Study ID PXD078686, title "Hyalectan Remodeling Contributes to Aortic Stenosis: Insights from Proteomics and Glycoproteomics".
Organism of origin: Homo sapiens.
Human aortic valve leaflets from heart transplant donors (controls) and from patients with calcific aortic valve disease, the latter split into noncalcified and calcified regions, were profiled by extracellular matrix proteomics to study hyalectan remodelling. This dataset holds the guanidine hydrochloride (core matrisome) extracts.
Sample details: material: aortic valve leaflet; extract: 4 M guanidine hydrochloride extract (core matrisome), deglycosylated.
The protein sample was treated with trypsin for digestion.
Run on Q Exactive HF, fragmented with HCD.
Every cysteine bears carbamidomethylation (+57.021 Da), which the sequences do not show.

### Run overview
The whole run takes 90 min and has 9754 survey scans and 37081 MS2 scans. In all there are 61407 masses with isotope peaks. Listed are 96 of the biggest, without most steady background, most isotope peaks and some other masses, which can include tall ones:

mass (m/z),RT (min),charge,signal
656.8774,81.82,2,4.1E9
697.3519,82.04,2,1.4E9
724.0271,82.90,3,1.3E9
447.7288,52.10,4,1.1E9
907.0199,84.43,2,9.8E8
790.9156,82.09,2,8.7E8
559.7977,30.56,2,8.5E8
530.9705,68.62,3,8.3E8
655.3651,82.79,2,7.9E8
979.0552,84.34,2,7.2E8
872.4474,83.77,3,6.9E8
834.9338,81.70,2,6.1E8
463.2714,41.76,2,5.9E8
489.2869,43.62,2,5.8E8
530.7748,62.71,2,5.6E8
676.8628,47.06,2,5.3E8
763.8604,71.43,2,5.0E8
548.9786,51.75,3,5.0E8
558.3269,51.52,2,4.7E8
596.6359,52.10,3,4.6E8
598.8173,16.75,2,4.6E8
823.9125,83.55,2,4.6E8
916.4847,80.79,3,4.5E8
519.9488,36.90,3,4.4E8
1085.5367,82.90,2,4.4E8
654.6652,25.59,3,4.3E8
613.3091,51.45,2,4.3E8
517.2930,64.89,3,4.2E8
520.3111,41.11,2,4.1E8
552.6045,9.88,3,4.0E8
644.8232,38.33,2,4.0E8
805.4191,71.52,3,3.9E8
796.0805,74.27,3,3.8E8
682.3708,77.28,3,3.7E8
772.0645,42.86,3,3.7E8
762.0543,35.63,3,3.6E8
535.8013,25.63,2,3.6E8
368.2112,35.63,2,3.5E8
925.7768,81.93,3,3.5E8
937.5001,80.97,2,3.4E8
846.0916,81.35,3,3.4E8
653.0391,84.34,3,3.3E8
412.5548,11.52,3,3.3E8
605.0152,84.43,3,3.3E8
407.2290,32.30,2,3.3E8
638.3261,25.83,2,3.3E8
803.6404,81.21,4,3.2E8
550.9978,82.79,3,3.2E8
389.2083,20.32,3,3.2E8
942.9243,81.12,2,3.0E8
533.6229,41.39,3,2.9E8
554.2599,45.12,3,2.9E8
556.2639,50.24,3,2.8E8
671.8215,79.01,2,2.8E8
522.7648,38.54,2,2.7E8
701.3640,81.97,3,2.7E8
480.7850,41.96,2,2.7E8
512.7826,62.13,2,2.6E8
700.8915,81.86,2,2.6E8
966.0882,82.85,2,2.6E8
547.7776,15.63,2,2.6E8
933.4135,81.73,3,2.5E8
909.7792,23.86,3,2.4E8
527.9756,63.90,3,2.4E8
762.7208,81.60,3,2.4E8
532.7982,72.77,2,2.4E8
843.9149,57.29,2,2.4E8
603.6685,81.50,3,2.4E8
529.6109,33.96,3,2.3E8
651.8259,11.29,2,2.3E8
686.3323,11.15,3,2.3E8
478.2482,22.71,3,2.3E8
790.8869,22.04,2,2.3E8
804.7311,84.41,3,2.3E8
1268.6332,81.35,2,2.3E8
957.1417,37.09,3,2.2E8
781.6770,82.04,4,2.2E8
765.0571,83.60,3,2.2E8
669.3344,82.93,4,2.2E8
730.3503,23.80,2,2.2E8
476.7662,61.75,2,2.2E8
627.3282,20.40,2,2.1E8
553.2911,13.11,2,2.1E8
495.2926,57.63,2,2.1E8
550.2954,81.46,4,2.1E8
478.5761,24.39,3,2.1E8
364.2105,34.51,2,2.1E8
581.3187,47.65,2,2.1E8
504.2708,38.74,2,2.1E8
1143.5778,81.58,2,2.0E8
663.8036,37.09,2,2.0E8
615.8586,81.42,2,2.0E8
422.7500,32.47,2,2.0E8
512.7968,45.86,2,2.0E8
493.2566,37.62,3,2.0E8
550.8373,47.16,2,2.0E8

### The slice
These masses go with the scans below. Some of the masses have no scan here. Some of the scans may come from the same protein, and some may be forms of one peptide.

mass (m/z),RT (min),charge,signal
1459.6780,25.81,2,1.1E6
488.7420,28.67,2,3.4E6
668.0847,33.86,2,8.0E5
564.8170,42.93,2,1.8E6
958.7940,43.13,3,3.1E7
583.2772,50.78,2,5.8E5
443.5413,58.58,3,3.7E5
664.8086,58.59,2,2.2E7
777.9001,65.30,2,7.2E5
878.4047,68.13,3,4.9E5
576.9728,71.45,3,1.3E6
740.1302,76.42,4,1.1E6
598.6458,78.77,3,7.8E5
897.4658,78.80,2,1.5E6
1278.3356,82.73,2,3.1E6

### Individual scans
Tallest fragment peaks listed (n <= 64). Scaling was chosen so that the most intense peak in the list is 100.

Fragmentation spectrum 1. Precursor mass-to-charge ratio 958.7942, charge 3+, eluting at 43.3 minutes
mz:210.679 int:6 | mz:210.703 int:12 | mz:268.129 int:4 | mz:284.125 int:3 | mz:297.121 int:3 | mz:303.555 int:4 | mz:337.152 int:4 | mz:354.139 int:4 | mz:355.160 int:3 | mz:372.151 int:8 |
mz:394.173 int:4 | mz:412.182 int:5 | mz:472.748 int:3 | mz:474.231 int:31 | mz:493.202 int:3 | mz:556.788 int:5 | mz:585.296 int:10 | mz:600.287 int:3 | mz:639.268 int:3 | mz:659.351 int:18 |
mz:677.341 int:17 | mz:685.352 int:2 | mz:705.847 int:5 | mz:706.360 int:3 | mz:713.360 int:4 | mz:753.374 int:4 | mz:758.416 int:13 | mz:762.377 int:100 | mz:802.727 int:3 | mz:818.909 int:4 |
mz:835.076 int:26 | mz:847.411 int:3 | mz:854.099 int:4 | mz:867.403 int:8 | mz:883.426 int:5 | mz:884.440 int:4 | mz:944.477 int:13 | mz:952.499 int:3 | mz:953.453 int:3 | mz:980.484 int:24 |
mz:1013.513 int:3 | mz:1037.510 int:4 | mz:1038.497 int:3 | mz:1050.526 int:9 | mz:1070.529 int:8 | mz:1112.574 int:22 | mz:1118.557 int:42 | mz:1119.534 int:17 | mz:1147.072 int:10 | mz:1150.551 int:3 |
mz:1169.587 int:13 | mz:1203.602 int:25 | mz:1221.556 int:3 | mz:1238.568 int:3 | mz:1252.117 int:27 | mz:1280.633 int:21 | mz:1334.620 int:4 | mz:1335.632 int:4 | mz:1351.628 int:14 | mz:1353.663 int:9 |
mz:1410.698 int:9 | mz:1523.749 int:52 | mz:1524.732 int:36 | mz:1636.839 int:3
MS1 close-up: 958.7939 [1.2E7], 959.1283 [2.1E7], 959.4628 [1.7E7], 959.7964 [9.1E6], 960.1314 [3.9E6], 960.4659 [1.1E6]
Match: GEQGPP[+15.9949]GPP[+15.9949]GFQGLP[+15.9949]GPSGPAGEVGKP[+15.9949]GER, more likely than not, 70%
Protein: Collagen alpha-2(I) chain (COL1A2, P08123), if the peptide is right
Peak identities:
internal GPP[+15.9949]: 268.129
b3-H2O: 297.121
b4-H2O: 354.139
internal P[+15.9949]GPS: 355.160
b4: 372.151
internal EQGP: 412.182
y9++: 472.748
y4: 474.231
y11++: 556.788
y12++: 585.296
b7: 639.268
y6: 659.351
y14++: 677.341
y15++: 705.847
y16-H2O++: 753.374
y7: 758.416
y16++: 762.377
y17++: 818.909
y9: 944.477
y21++: 1013.513
y11: 1112.574
y23++: 1118.557
y24++: 1147.072
y12: 1169.587
y25++: 1203.602
b13: 1238.568
y26++: 1252.117
y27++: 1280.633
b14-NH3: 1334.620
y28-H2O++: 1335.632
b14: 1351.628
y14: 1353.663
y15: 1410.698
y16: 1523.749
y17: 1636.839

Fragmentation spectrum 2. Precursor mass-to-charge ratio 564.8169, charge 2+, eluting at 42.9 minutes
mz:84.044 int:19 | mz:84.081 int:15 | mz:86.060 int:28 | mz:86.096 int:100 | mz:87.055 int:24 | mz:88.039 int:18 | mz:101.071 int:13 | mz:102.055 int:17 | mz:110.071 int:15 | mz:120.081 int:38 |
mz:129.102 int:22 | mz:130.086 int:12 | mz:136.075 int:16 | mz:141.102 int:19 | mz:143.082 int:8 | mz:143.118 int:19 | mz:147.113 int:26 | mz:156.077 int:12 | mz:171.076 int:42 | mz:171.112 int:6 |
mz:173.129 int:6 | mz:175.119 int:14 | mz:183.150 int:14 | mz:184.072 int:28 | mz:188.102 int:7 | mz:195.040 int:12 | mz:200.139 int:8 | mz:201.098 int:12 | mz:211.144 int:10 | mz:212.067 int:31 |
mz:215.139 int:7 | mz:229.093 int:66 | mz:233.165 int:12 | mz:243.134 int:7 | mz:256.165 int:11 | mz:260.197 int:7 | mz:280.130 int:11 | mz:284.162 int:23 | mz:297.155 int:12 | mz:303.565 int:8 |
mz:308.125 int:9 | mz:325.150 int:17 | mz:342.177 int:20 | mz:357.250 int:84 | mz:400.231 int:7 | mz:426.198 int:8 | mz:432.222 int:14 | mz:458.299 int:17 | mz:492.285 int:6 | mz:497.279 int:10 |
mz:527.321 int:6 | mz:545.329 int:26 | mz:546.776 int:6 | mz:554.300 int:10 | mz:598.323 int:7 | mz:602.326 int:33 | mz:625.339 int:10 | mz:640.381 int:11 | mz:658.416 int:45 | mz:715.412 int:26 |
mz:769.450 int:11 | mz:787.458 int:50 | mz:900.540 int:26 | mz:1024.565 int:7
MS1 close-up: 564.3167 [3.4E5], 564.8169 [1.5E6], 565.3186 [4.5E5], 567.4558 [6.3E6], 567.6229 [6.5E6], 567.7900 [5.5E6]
Match: NNLELSTPLK, almost certain, 99%
Protein: Vitamin K-dependent protein S (PROS1, P07225)
Peak identities:
imm(E-H2O): 84.044
imm(K-NH3): 84.081
imm(L/I): 86.096
a1: 87.055
imm(E): 102.055
y1-H2O: 129.102
y1-NH3: 130.086
y1: 147.113
internal PL-CO: 183.150
a2: 201.098
internal PL: 211.144
b2-NH3: 212.067
internal LE-CO: 215.139
b2: 229.093
internal LE: 243.134
y2: 260.197
b3-NH3: 325.150
b3: 342.177
y3: 357.250
y4: 458.299
y5-H2O: 527.321
y5: 545.329
y6: 658.416
y7-H2O: 769.450
y7: 787.458
y8: 900.540

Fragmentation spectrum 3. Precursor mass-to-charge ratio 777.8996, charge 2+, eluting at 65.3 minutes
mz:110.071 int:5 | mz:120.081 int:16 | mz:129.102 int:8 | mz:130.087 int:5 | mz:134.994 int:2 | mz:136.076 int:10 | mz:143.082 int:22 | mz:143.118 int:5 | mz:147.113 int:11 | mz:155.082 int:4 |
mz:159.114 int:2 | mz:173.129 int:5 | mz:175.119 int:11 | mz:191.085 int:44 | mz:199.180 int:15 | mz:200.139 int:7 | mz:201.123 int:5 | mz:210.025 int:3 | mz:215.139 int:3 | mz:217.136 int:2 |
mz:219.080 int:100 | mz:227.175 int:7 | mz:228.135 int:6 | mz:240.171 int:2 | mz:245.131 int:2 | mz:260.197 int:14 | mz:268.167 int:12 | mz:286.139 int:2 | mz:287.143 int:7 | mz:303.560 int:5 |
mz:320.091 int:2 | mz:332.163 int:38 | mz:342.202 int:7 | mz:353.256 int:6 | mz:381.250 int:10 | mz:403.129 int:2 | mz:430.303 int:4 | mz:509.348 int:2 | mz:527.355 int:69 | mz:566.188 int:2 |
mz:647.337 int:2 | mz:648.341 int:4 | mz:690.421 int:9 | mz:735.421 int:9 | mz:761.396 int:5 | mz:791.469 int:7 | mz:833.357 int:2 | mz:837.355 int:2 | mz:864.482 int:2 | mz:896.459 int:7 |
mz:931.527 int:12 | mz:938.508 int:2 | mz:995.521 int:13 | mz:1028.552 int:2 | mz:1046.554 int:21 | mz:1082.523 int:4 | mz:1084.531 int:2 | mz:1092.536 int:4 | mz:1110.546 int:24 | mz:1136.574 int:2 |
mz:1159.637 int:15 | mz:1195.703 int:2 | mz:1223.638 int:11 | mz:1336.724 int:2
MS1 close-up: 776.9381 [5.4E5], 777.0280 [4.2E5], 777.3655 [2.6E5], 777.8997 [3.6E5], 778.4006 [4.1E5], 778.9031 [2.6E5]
Match: SMIIDGM[+15.9949]TYPGIIK, almost certain, 99%
Protein: Inter-alpha-trypsin inhibitor heavy chain H4 (ITIH4, Q14624)
Peak identities:
y1-H2O: 129.102
y1-NH3: 130.087
imm(Y): 136.076
y1: 147.113
internal PG: 155.082
a2: 191.085
internal II-CO: 199.180
internal MI-CO: 217.136
b2: 219.080
internal II: 227.175
internal MI: 245.131
y2: 260.197
internal PGI: 268.167
internal IDG: 286.139
internal DGM[+15.9949]: 320.091
b3: 332.163
internal IID: 342.202
internal PGII: 381.250
y4: 430.303
y5: 527.355
y6: 690.421
y7: 791.469
y9-CH4SO: 931.527
y8: 938.508
y9: 995.521
y10-CH4SO: 1046.554
y10-H2O: 1092.536
y10: 1110.546
y11-CH4SO: 1159.637
y11: 1223.638
y12: 1336.724

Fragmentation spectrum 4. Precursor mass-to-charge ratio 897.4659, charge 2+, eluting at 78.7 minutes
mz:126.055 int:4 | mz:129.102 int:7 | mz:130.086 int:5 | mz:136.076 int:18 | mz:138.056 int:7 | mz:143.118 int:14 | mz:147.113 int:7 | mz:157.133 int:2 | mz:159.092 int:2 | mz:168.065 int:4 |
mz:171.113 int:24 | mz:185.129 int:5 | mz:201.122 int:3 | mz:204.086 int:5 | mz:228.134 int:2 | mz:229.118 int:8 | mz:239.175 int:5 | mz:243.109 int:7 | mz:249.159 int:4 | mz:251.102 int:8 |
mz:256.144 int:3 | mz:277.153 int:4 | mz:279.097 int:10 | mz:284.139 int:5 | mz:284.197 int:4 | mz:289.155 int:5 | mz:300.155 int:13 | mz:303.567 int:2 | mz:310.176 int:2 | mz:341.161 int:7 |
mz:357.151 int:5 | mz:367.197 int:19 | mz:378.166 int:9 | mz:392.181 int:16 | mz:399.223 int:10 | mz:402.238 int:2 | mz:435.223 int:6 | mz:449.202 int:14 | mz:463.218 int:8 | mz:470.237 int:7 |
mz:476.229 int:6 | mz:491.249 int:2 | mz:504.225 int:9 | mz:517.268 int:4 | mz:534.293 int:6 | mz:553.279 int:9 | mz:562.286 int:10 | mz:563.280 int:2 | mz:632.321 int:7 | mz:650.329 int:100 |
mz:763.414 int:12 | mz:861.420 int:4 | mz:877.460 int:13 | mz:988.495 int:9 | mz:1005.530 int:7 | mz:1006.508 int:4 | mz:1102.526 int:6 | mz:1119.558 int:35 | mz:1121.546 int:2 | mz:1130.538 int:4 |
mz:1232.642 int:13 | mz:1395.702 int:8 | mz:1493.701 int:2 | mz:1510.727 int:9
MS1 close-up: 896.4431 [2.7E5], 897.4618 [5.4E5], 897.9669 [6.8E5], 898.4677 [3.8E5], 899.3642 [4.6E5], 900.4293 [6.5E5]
Match: VAIDYINQNLPWGYK, almost certain, 99%
Protein: Alpha-2-HS-glycoprotein (AHSG, P02765)
Peak identities:
y1-H2O: 129.102
y1-NH3: 130.086
imm(Y): 136.076
a2: 143.118
y1: 147.113
internal AI-CO: 157.133
imm(W): 159.092
b2: 171.113
internal AI: 185.129
internal ID-CO: 201.122
internal IN: 228.134
internal ID: 229.118
internal NQ: 243.109
internal YI-CO: 249.159
internal DY-CO: 251.102
internal PW-CO: 256.144
internal YI: 277.153
internal DY: 279.097
internal PW: 284.139
b3: 284.197
internal AID: 300.155
y2: 310.176
internal PWG: 341.161
internal NQN: 357.151
y3: 367.197
internal IDY: 392.181
b4: 399.223
internal AIDY: 463.218
internal INQN: 470.237
internal PWGY: 504.225
a5: 534.293
y4: 553.279
b5: 562.286
y5: 650.329
y6: 763.414
y7: 877.460
y8-NH3: 988.495
y9-NH3: 1102.526
y9: 1119.558
y10: 1232.642
y11: 1395.702
y12-NH3: 1493.701
y12: 1510.727

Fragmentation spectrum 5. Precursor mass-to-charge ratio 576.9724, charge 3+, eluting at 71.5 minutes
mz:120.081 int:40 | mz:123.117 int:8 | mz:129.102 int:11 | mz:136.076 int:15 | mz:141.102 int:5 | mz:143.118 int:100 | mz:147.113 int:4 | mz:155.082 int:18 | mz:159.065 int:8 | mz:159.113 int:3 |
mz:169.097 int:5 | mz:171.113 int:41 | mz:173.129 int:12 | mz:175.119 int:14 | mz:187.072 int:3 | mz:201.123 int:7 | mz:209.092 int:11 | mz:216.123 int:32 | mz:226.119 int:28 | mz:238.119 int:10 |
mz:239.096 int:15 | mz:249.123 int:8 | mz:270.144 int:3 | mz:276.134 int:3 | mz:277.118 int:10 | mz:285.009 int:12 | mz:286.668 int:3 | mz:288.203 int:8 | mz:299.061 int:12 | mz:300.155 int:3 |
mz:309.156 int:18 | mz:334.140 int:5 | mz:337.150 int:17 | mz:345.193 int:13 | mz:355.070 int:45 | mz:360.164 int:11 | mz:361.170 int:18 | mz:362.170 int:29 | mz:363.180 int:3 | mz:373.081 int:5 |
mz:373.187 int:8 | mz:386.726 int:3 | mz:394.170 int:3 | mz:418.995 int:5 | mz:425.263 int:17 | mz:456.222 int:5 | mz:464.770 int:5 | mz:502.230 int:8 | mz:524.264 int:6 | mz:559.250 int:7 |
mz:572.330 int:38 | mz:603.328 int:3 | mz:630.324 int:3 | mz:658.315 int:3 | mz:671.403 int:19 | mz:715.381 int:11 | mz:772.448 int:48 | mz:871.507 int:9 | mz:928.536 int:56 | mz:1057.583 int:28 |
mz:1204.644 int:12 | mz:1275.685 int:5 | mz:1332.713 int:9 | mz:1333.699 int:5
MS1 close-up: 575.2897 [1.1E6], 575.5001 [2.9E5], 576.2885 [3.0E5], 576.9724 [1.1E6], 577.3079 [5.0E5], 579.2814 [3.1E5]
Match: GIEPGAFEGVTVFHIR, almost certain, 99%
Protein: Asporin (ASPN, Q9BXN1)
Peak identities:
imm(F): 120.081
a2: 143.118
internal PG: 155.082
b2: 171.113
internal VT-CO: 173.129
y1: 175.119
internal EG: 187.072
internal VT: 201.123
internal PGA: 226.119
internal FE-CO: 249.123
internal GAF: 276.134
internal FE: 277.118
y4++: 286.668
y2: 288.203
b3: 300.155
internal FEG: 334.140
internal PGAF: 373.187
y6++: 386.726
y3: 425.263
y8++: 464.770
internal PGAFE: 502.230
internal PGAFEG: 559.250
y4: 572.330
y5: 671.403
y13++: 715.381
y6: 772.448
y7: 871.507
y8: 928.536
y9: 1057.583
y10: 1204.644
y11: 1275.685
y12: 1332.713

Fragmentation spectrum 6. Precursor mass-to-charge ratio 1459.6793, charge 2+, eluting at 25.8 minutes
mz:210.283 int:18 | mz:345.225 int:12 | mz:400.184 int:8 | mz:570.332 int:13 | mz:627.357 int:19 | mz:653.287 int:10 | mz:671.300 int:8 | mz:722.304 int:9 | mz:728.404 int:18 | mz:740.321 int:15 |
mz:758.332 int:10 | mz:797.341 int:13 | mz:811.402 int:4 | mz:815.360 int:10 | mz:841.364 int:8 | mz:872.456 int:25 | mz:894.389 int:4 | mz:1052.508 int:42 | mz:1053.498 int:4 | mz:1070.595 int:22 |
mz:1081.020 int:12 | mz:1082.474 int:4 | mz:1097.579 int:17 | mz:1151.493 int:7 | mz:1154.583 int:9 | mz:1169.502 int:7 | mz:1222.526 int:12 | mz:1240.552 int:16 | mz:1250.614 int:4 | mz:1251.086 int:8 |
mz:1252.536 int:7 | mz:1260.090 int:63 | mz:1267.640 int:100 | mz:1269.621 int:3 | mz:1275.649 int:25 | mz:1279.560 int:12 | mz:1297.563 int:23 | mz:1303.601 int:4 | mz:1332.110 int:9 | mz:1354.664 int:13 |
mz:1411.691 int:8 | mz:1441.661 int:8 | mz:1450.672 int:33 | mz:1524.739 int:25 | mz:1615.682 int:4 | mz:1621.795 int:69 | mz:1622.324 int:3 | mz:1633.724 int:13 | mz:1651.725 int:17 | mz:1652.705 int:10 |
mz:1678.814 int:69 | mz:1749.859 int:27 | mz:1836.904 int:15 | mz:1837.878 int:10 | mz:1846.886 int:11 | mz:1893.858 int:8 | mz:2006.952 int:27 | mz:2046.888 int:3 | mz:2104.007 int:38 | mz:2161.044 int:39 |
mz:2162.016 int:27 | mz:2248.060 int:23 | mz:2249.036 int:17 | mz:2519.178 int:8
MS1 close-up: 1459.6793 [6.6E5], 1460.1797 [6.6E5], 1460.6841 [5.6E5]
Match: GPTGSP[+15.9949]GTSGPP[+15.9949]GSAGPP[+15.9949]GSP[+15.9949]GPQGSTGPQGIR, more likely than not, 70%
Protein: Collagen alpha-2(V) chain (COL5A2, P05997), if the peptide is right
Peak identities:
y3: 345.225
b5: 400.184
y5: 570.332
y6: 627.357
b8-H2O: 653.287
b8: 671.300
y7: 728.404
b9-H2O: 740.321
b9: 758.332
b10-H2O: 797.341
y17++: 811.402
b10: 815.360
y9: 872.456
b11-H2O: 894.389
y23++: 1052.508
y24++: 1081.020
b13: 1082.474
y11: 1097.579
b14-H2O: 1151.493
y12: 1154.583
b14: 1169.502
b15-H2O: 1222.526
b15: 1240.552
y13-NH3: 1250.614
y28-H2O++: 1251.086
y28++: 1260.090
y13: 1267.640
b16-H2O: 1279.560
b16: 1297.563
y29++: 1303.601
y30++: 1332.110
y14: 1354.664
y15: 1411.691
p-H2O++: 1450.672
y16: 1524.739
y17: 1621.795
b20-H2O: 1633.724
b20: 1651.725
y18: 1678.814
y19: 1749.859
y20: 1836.904
y22: 2006.952
b24: 2046.888
y23: 2104.007
y24: 2161.044
y25: 2248.060
y28: 2519.178

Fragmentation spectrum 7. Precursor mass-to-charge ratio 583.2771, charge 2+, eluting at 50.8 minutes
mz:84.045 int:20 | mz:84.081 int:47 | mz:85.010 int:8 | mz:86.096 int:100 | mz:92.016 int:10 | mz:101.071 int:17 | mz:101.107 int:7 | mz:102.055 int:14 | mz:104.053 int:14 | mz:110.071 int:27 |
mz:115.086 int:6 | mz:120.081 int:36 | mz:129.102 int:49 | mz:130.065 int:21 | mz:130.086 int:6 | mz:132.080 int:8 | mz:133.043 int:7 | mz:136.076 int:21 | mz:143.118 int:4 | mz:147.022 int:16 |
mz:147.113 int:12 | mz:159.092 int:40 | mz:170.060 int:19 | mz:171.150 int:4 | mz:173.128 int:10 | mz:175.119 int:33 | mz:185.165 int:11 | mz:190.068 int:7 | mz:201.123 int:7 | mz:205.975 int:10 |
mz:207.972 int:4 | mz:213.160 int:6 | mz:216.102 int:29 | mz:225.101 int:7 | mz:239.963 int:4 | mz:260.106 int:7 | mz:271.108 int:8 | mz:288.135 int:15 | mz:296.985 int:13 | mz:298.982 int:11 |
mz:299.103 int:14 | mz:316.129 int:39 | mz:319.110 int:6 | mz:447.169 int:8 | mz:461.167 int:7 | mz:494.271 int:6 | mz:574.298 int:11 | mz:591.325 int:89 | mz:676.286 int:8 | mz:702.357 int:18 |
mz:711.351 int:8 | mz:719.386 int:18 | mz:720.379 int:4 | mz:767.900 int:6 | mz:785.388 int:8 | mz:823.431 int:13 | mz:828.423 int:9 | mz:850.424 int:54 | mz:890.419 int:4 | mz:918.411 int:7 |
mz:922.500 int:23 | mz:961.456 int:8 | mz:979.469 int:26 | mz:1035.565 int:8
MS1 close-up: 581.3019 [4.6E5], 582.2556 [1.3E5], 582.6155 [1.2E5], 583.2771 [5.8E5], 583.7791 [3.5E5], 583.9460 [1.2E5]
Match: WEMQPATFR, almost certain, 99%
Protein: Asporin (ASPN, Q9BXN1)
Peak identities:
imm(E-H2O): 84.045
imm(Q): 101.071
imm(E): 102.055
imm(M): 104.053
imm(F): 120.081
imm(W): 159.092
y1: 175.119
a2: 288.135
b2: 316.129
b3: 447.169
y4: 494.271
y5-NH3: 574.298
y5: 591.325
y6-NH3: 702.357
y6: 719.386
y7: 850.424
y8-H2O: 961.456
y8: 979.469

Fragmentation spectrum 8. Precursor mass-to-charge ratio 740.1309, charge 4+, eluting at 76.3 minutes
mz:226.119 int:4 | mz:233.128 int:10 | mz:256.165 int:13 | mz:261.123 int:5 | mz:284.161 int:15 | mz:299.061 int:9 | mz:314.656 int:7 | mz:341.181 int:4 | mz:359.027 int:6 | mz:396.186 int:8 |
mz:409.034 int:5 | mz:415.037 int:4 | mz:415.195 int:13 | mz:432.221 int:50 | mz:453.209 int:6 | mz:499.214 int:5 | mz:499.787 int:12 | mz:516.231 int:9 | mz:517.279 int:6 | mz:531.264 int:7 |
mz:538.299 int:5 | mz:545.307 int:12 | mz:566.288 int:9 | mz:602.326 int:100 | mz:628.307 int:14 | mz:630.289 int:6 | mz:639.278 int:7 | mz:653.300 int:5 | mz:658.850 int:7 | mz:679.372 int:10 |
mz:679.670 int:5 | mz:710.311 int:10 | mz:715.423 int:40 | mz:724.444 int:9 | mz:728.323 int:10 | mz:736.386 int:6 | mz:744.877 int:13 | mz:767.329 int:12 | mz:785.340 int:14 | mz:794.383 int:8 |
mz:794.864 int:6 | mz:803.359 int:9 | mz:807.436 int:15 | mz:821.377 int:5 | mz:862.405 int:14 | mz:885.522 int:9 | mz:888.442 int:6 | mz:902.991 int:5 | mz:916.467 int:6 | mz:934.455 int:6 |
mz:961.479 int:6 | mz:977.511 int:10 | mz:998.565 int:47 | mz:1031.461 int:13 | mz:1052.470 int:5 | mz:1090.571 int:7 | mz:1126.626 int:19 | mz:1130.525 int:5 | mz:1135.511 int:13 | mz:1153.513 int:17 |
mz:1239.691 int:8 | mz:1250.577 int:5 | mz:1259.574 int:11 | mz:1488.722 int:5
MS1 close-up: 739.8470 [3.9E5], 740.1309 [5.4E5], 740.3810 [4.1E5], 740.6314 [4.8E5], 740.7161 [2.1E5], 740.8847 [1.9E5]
Match: GPSGEAGTAGPP[+15.9949]GTP[+15.9949]GPQGLLGAP[+15.9949]GILGLP[+15.9949]GSR, less likely, 35%
Protein: Collagen alpha-2(I) chain (COL1A2, P08123), if the peptide is right
Peak identities:
internal PQ: 226.119
internal P[+15.9949]GI: 284.161
internal GLP[+15.9949]G: 341.181
internal P[+15.9949]GPQ: 396.186
y4-NH3: 415.195
y4: 432.221
internal P[+15.9949]GPQG: 453.209
b6: 499.214
y10++: 499.787
y5: 545.307
y6: 602.326
b8-H2O: 639.278
b9-H2O: 710.311
y7: 715.423
b9: 728.323
b10-H2O: 767.329
b10: 785.340
y9: 885.522
y19++: 902.991
y10: 998.565
b13: 1052.470
y12: 1126.626
b14-H2O: 1135.511
b14: 1153.513
y13: 1239.691

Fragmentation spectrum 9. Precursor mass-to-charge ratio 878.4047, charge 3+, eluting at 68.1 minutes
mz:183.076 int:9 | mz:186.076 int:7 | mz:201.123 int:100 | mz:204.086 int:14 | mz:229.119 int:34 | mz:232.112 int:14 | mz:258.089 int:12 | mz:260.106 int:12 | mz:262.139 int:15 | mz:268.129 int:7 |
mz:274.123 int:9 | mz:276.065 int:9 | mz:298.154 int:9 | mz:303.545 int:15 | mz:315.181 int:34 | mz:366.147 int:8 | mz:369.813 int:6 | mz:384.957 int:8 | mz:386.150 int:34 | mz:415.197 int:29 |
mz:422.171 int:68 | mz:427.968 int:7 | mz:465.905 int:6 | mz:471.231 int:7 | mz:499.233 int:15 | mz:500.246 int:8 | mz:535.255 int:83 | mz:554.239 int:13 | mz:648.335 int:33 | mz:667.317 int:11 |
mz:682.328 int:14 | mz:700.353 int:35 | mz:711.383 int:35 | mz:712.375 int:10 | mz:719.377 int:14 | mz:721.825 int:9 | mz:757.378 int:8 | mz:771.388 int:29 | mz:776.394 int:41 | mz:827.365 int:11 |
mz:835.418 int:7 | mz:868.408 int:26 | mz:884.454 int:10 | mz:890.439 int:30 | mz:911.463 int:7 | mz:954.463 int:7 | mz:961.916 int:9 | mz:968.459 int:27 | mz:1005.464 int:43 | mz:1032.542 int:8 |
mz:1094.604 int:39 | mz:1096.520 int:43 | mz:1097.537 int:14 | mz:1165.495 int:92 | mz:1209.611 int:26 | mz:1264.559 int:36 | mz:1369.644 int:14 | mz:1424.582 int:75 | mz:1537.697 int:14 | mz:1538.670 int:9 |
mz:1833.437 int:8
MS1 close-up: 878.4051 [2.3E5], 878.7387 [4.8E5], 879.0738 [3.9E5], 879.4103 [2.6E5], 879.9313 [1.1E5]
Match: DIWKPAPCQICVCDNGAILCDK, almost certain, 99%
Protein: Collagen alpha-2(V) chain (COL5A2, P05997)
Peak identities:
a2: 201.123
b2: 229.119
internal CV-CO: 232.112
internal PC: 258.089
internal CV: 260.106
y2: 262.139
y4++: 268.129
internal IC: 274.123
internal CD: 276.065
internal WK: 315.181
internal PCQ: 386.150
b3: 415.197
y3: 422.171
internal PCQI: 499.233
y4: 535.255
internal PAPCQ: 554.239
y5: 648.335
b6: 711.383
y6: 719.377
y7: 776.394
y8: 890.439
y16++: 961.916
b8: 968.459
y9: 1005.464
b9: 1096.520
y10: 1165.495
b10: 1209.611
y11: 1264.559
b11: 1369.644
y12: 1424.582
y13: 1537.697

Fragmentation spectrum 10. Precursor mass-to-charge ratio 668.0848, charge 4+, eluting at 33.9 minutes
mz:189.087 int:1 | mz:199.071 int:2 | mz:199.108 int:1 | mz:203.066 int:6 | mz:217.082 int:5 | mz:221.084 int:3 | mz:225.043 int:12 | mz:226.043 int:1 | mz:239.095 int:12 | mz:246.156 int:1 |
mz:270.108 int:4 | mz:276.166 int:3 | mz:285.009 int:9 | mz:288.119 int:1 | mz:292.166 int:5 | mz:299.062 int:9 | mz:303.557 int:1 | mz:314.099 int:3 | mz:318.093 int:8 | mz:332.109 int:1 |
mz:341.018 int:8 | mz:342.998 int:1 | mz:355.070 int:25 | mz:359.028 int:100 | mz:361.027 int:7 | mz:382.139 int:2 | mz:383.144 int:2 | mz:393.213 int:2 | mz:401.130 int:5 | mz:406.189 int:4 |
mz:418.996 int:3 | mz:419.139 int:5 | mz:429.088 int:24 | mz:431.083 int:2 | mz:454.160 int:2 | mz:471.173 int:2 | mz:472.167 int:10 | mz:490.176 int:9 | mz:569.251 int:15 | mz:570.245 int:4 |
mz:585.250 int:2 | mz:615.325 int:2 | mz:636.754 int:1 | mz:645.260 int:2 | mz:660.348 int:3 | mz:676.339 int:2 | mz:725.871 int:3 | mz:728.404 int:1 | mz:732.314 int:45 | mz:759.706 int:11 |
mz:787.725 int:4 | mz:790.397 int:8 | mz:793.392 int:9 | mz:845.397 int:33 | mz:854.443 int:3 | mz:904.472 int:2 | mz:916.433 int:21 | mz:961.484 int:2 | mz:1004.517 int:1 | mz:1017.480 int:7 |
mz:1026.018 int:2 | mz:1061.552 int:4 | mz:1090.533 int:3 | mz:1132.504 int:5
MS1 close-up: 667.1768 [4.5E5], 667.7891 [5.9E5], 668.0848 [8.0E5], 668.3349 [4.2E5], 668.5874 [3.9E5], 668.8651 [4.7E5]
Match: N[+0.9840]SLYLQMSKVRSEDTALYYCAR, about even, 45%; or NSLYLQMSKVRSEDTALYYCAR isolated at M+1, about even, 45%
Peak identities, taking the likeliest candidate:
b2: 203.066
y2: 246.156
internal DTA-H2O: 270.108
internal DTA: 288.119
internal SED-H2O: 314.099
internal SED: 332.109
y3: 406.189
y4: 569.251
y5: 732.314
y6: 845.397
y7: 916.433
y8: 1017.480
y9: 1132.504

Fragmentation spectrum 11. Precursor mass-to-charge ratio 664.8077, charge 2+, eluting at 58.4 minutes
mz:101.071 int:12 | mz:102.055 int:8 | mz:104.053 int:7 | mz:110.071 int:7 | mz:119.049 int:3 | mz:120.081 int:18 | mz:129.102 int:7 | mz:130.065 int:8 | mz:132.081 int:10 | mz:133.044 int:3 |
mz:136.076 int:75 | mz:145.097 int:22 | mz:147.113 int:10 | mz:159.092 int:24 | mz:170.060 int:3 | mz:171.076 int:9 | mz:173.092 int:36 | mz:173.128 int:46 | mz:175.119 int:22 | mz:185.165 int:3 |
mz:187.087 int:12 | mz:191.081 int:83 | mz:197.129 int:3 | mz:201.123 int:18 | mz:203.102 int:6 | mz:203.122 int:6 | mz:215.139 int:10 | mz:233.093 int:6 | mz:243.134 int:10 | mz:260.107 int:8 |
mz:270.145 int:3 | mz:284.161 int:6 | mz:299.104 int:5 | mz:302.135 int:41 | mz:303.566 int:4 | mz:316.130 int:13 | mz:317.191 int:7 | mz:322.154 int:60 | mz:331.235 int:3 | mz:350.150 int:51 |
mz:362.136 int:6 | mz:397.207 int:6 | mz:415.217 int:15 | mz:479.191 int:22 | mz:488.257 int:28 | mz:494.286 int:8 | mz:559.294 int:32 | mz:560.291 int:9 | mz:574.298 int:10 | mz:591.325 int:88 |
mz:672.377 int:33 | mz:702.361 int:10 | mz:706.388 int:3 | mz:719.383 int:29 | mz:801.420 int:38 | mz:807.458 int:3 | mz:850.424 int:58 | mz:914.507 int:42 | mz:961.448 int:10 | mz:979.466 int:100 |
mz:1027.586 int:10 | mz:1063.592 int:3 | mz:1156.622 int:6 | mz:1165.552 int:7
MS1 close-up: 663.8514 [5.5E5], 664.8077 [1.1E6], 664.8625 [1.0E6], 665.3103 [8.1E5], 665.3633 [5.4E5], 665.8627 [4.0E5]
Against scan 7, the neutral mass is about 163.06 Da heavier. The peaks in common include scan 7's y1, y5, y6, y7 and y8. Moved by the same mass: scan 7's b2 to 479.191 (b3 here).
Match: YWEMQPATFR, almost certain, 99%
Protein: Asporin (ASPN, Q9BXN1)
Peak identities:
imm(Q): 101.071
imm(E): 102.055
imm(M): 104.053
imm(F): 120.081
imm(Y): 136.076
internal AT-CO: 145.097
imm(W): 159.092
internal AT: 173.092
y1: 175.119
internal MQ: 260.107
internal PAT: 270.145
internal WE: 316.130
a2: 322.154
b2: 350.150
b3: 479.191
y5-NH3: 574.298
y5: 591.325
y6-NH3: 702.361
y6: 719.383
y7: 850.424
y8-H2O: 961.448
y8: 979.466
y9: 1165.552

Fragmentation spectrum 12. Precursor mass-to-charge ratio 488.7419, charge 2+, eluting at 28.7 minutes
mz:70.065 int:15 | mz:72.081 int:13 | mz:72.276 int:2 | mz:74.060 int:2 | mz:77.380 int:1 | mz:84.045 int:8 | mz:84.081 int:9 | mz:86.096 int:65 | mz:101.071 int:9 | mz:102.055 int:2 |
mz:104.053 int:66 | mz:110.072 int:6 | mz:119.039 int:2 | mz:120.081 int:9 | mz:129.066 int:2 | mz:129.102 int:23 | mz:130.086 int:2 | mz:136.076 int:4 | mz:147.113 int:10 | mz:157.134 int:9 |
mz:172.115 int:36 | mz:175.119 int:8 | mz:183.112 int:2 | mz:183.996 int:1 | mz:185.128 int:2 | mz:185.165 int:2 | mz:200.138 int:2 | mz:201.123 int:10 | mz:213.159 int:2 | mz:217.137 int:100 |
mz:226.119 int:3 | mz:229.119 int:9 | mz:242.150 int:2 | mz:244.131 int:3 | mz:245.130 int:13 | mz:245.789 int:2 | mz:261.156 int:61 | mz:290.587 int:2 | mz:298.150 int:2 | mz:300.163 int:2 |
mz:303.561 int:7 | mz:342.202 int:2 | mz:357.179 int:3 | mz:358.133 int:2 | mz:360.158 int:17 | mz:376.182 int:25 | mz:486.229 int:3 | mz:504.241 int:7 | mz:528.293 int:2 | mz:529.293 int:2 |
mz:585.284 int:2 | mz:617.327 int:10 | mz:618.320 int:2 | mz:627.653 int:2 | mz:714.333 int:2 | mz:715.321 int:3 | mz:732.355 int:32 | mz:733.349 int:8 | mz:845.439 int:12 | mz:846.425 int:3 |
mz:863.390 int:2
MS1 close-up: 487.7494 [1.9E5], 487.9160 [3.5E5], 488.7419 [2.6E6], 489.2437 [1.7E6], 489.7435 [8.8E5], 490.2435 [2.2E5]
Match: MLDLQN[+0.9840]NK, almost certain, 98%
Protein: Asporin (ASPN, Q9BXN1)
Peak identities:
imm(Q-NH3): 84.045
imm(K-NH3): 84.081
imm(L/I): 86.096
imm(Q): 101.071
imm(M): 104.053
y1-H2O: 129.102
y1-NH3: 130.086
y1: 147.113
internal LD-CO: 201.123
a2: 217.137
internal LD: 229.119
internal LQ: 242.150
y2-NH3: 244.131
b2: 245.130
y2: 261.156
internal LDL: 342.202
internal DLQ: 357.179
internal QN[+0.9840]N: 358.133
b3: 360.158
y3: 376.182
y4-H2O: 486.229
y4: 504.241
y5: 617.327
y6-H2O: 714.333
y6-NH3: 715.321
y6: 732.355
y7: 845.439

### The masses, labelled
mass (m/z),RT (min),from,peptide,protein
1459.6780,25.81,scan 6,GPTGSP[+15.9949]GTSGPP[+15.9949]GSAGPP[+15.9949]GSP[+15.9949]GPQGSTGPQGIR (uncertain),"COL5A2, if the peptide is right"
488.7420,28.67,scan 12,MLDLQN[+0.9840]NK,ASPN
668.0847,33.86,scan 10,N[+0.9840]SLYLQMSKVRSEDTALYYCAR (uncertain),-
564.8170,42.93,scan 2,NNLELSTPLK,PROS1
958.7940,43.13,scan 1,GEQGPP[+15.9949]GPP[+15.9949]GFQGLP[+15.9949]GPSGPAGEVGKP[+15.9949]GER (uncertain),"COL1A2, if the peptide is right"
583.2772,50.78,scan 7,WEMQPATFR,ASPN
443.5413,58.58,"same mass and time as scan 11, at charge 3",YWEMQPATFR,ASPN
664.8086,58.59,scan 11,YWEMQPATFR,ASPN
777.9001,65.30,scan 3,SMIIDGM[+15.9949]TYPGIIK,ITIH4
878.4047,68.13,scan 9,DIWKPAPCQICVCDNGAILCDK,COL5A2
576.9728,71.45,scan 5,GIEPGAFEGVTVFHIR,ASPN
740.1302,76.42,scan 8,GPSGEAGTAGPP[+15.9949]GTP[+15.9949]GPQGLLGAP[+15.9949]GILGLP[+15.9949]GSR (only a guess),"COL1A2, if the peptide is right"
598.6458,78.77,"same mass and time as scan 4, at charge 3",VAIDYINQNLPWGYK,AHSG
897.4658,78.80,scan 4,VAIDYINQNLPWGYK,AHSG
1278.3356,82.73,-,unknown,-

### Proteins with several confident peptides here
- Scans 5, 7, 11 and 12: 4 peptides of Asporin (ASPN, Q9BXN1). These scans cover residues 106-113, 211-226 and 356-365 of its 380 residues.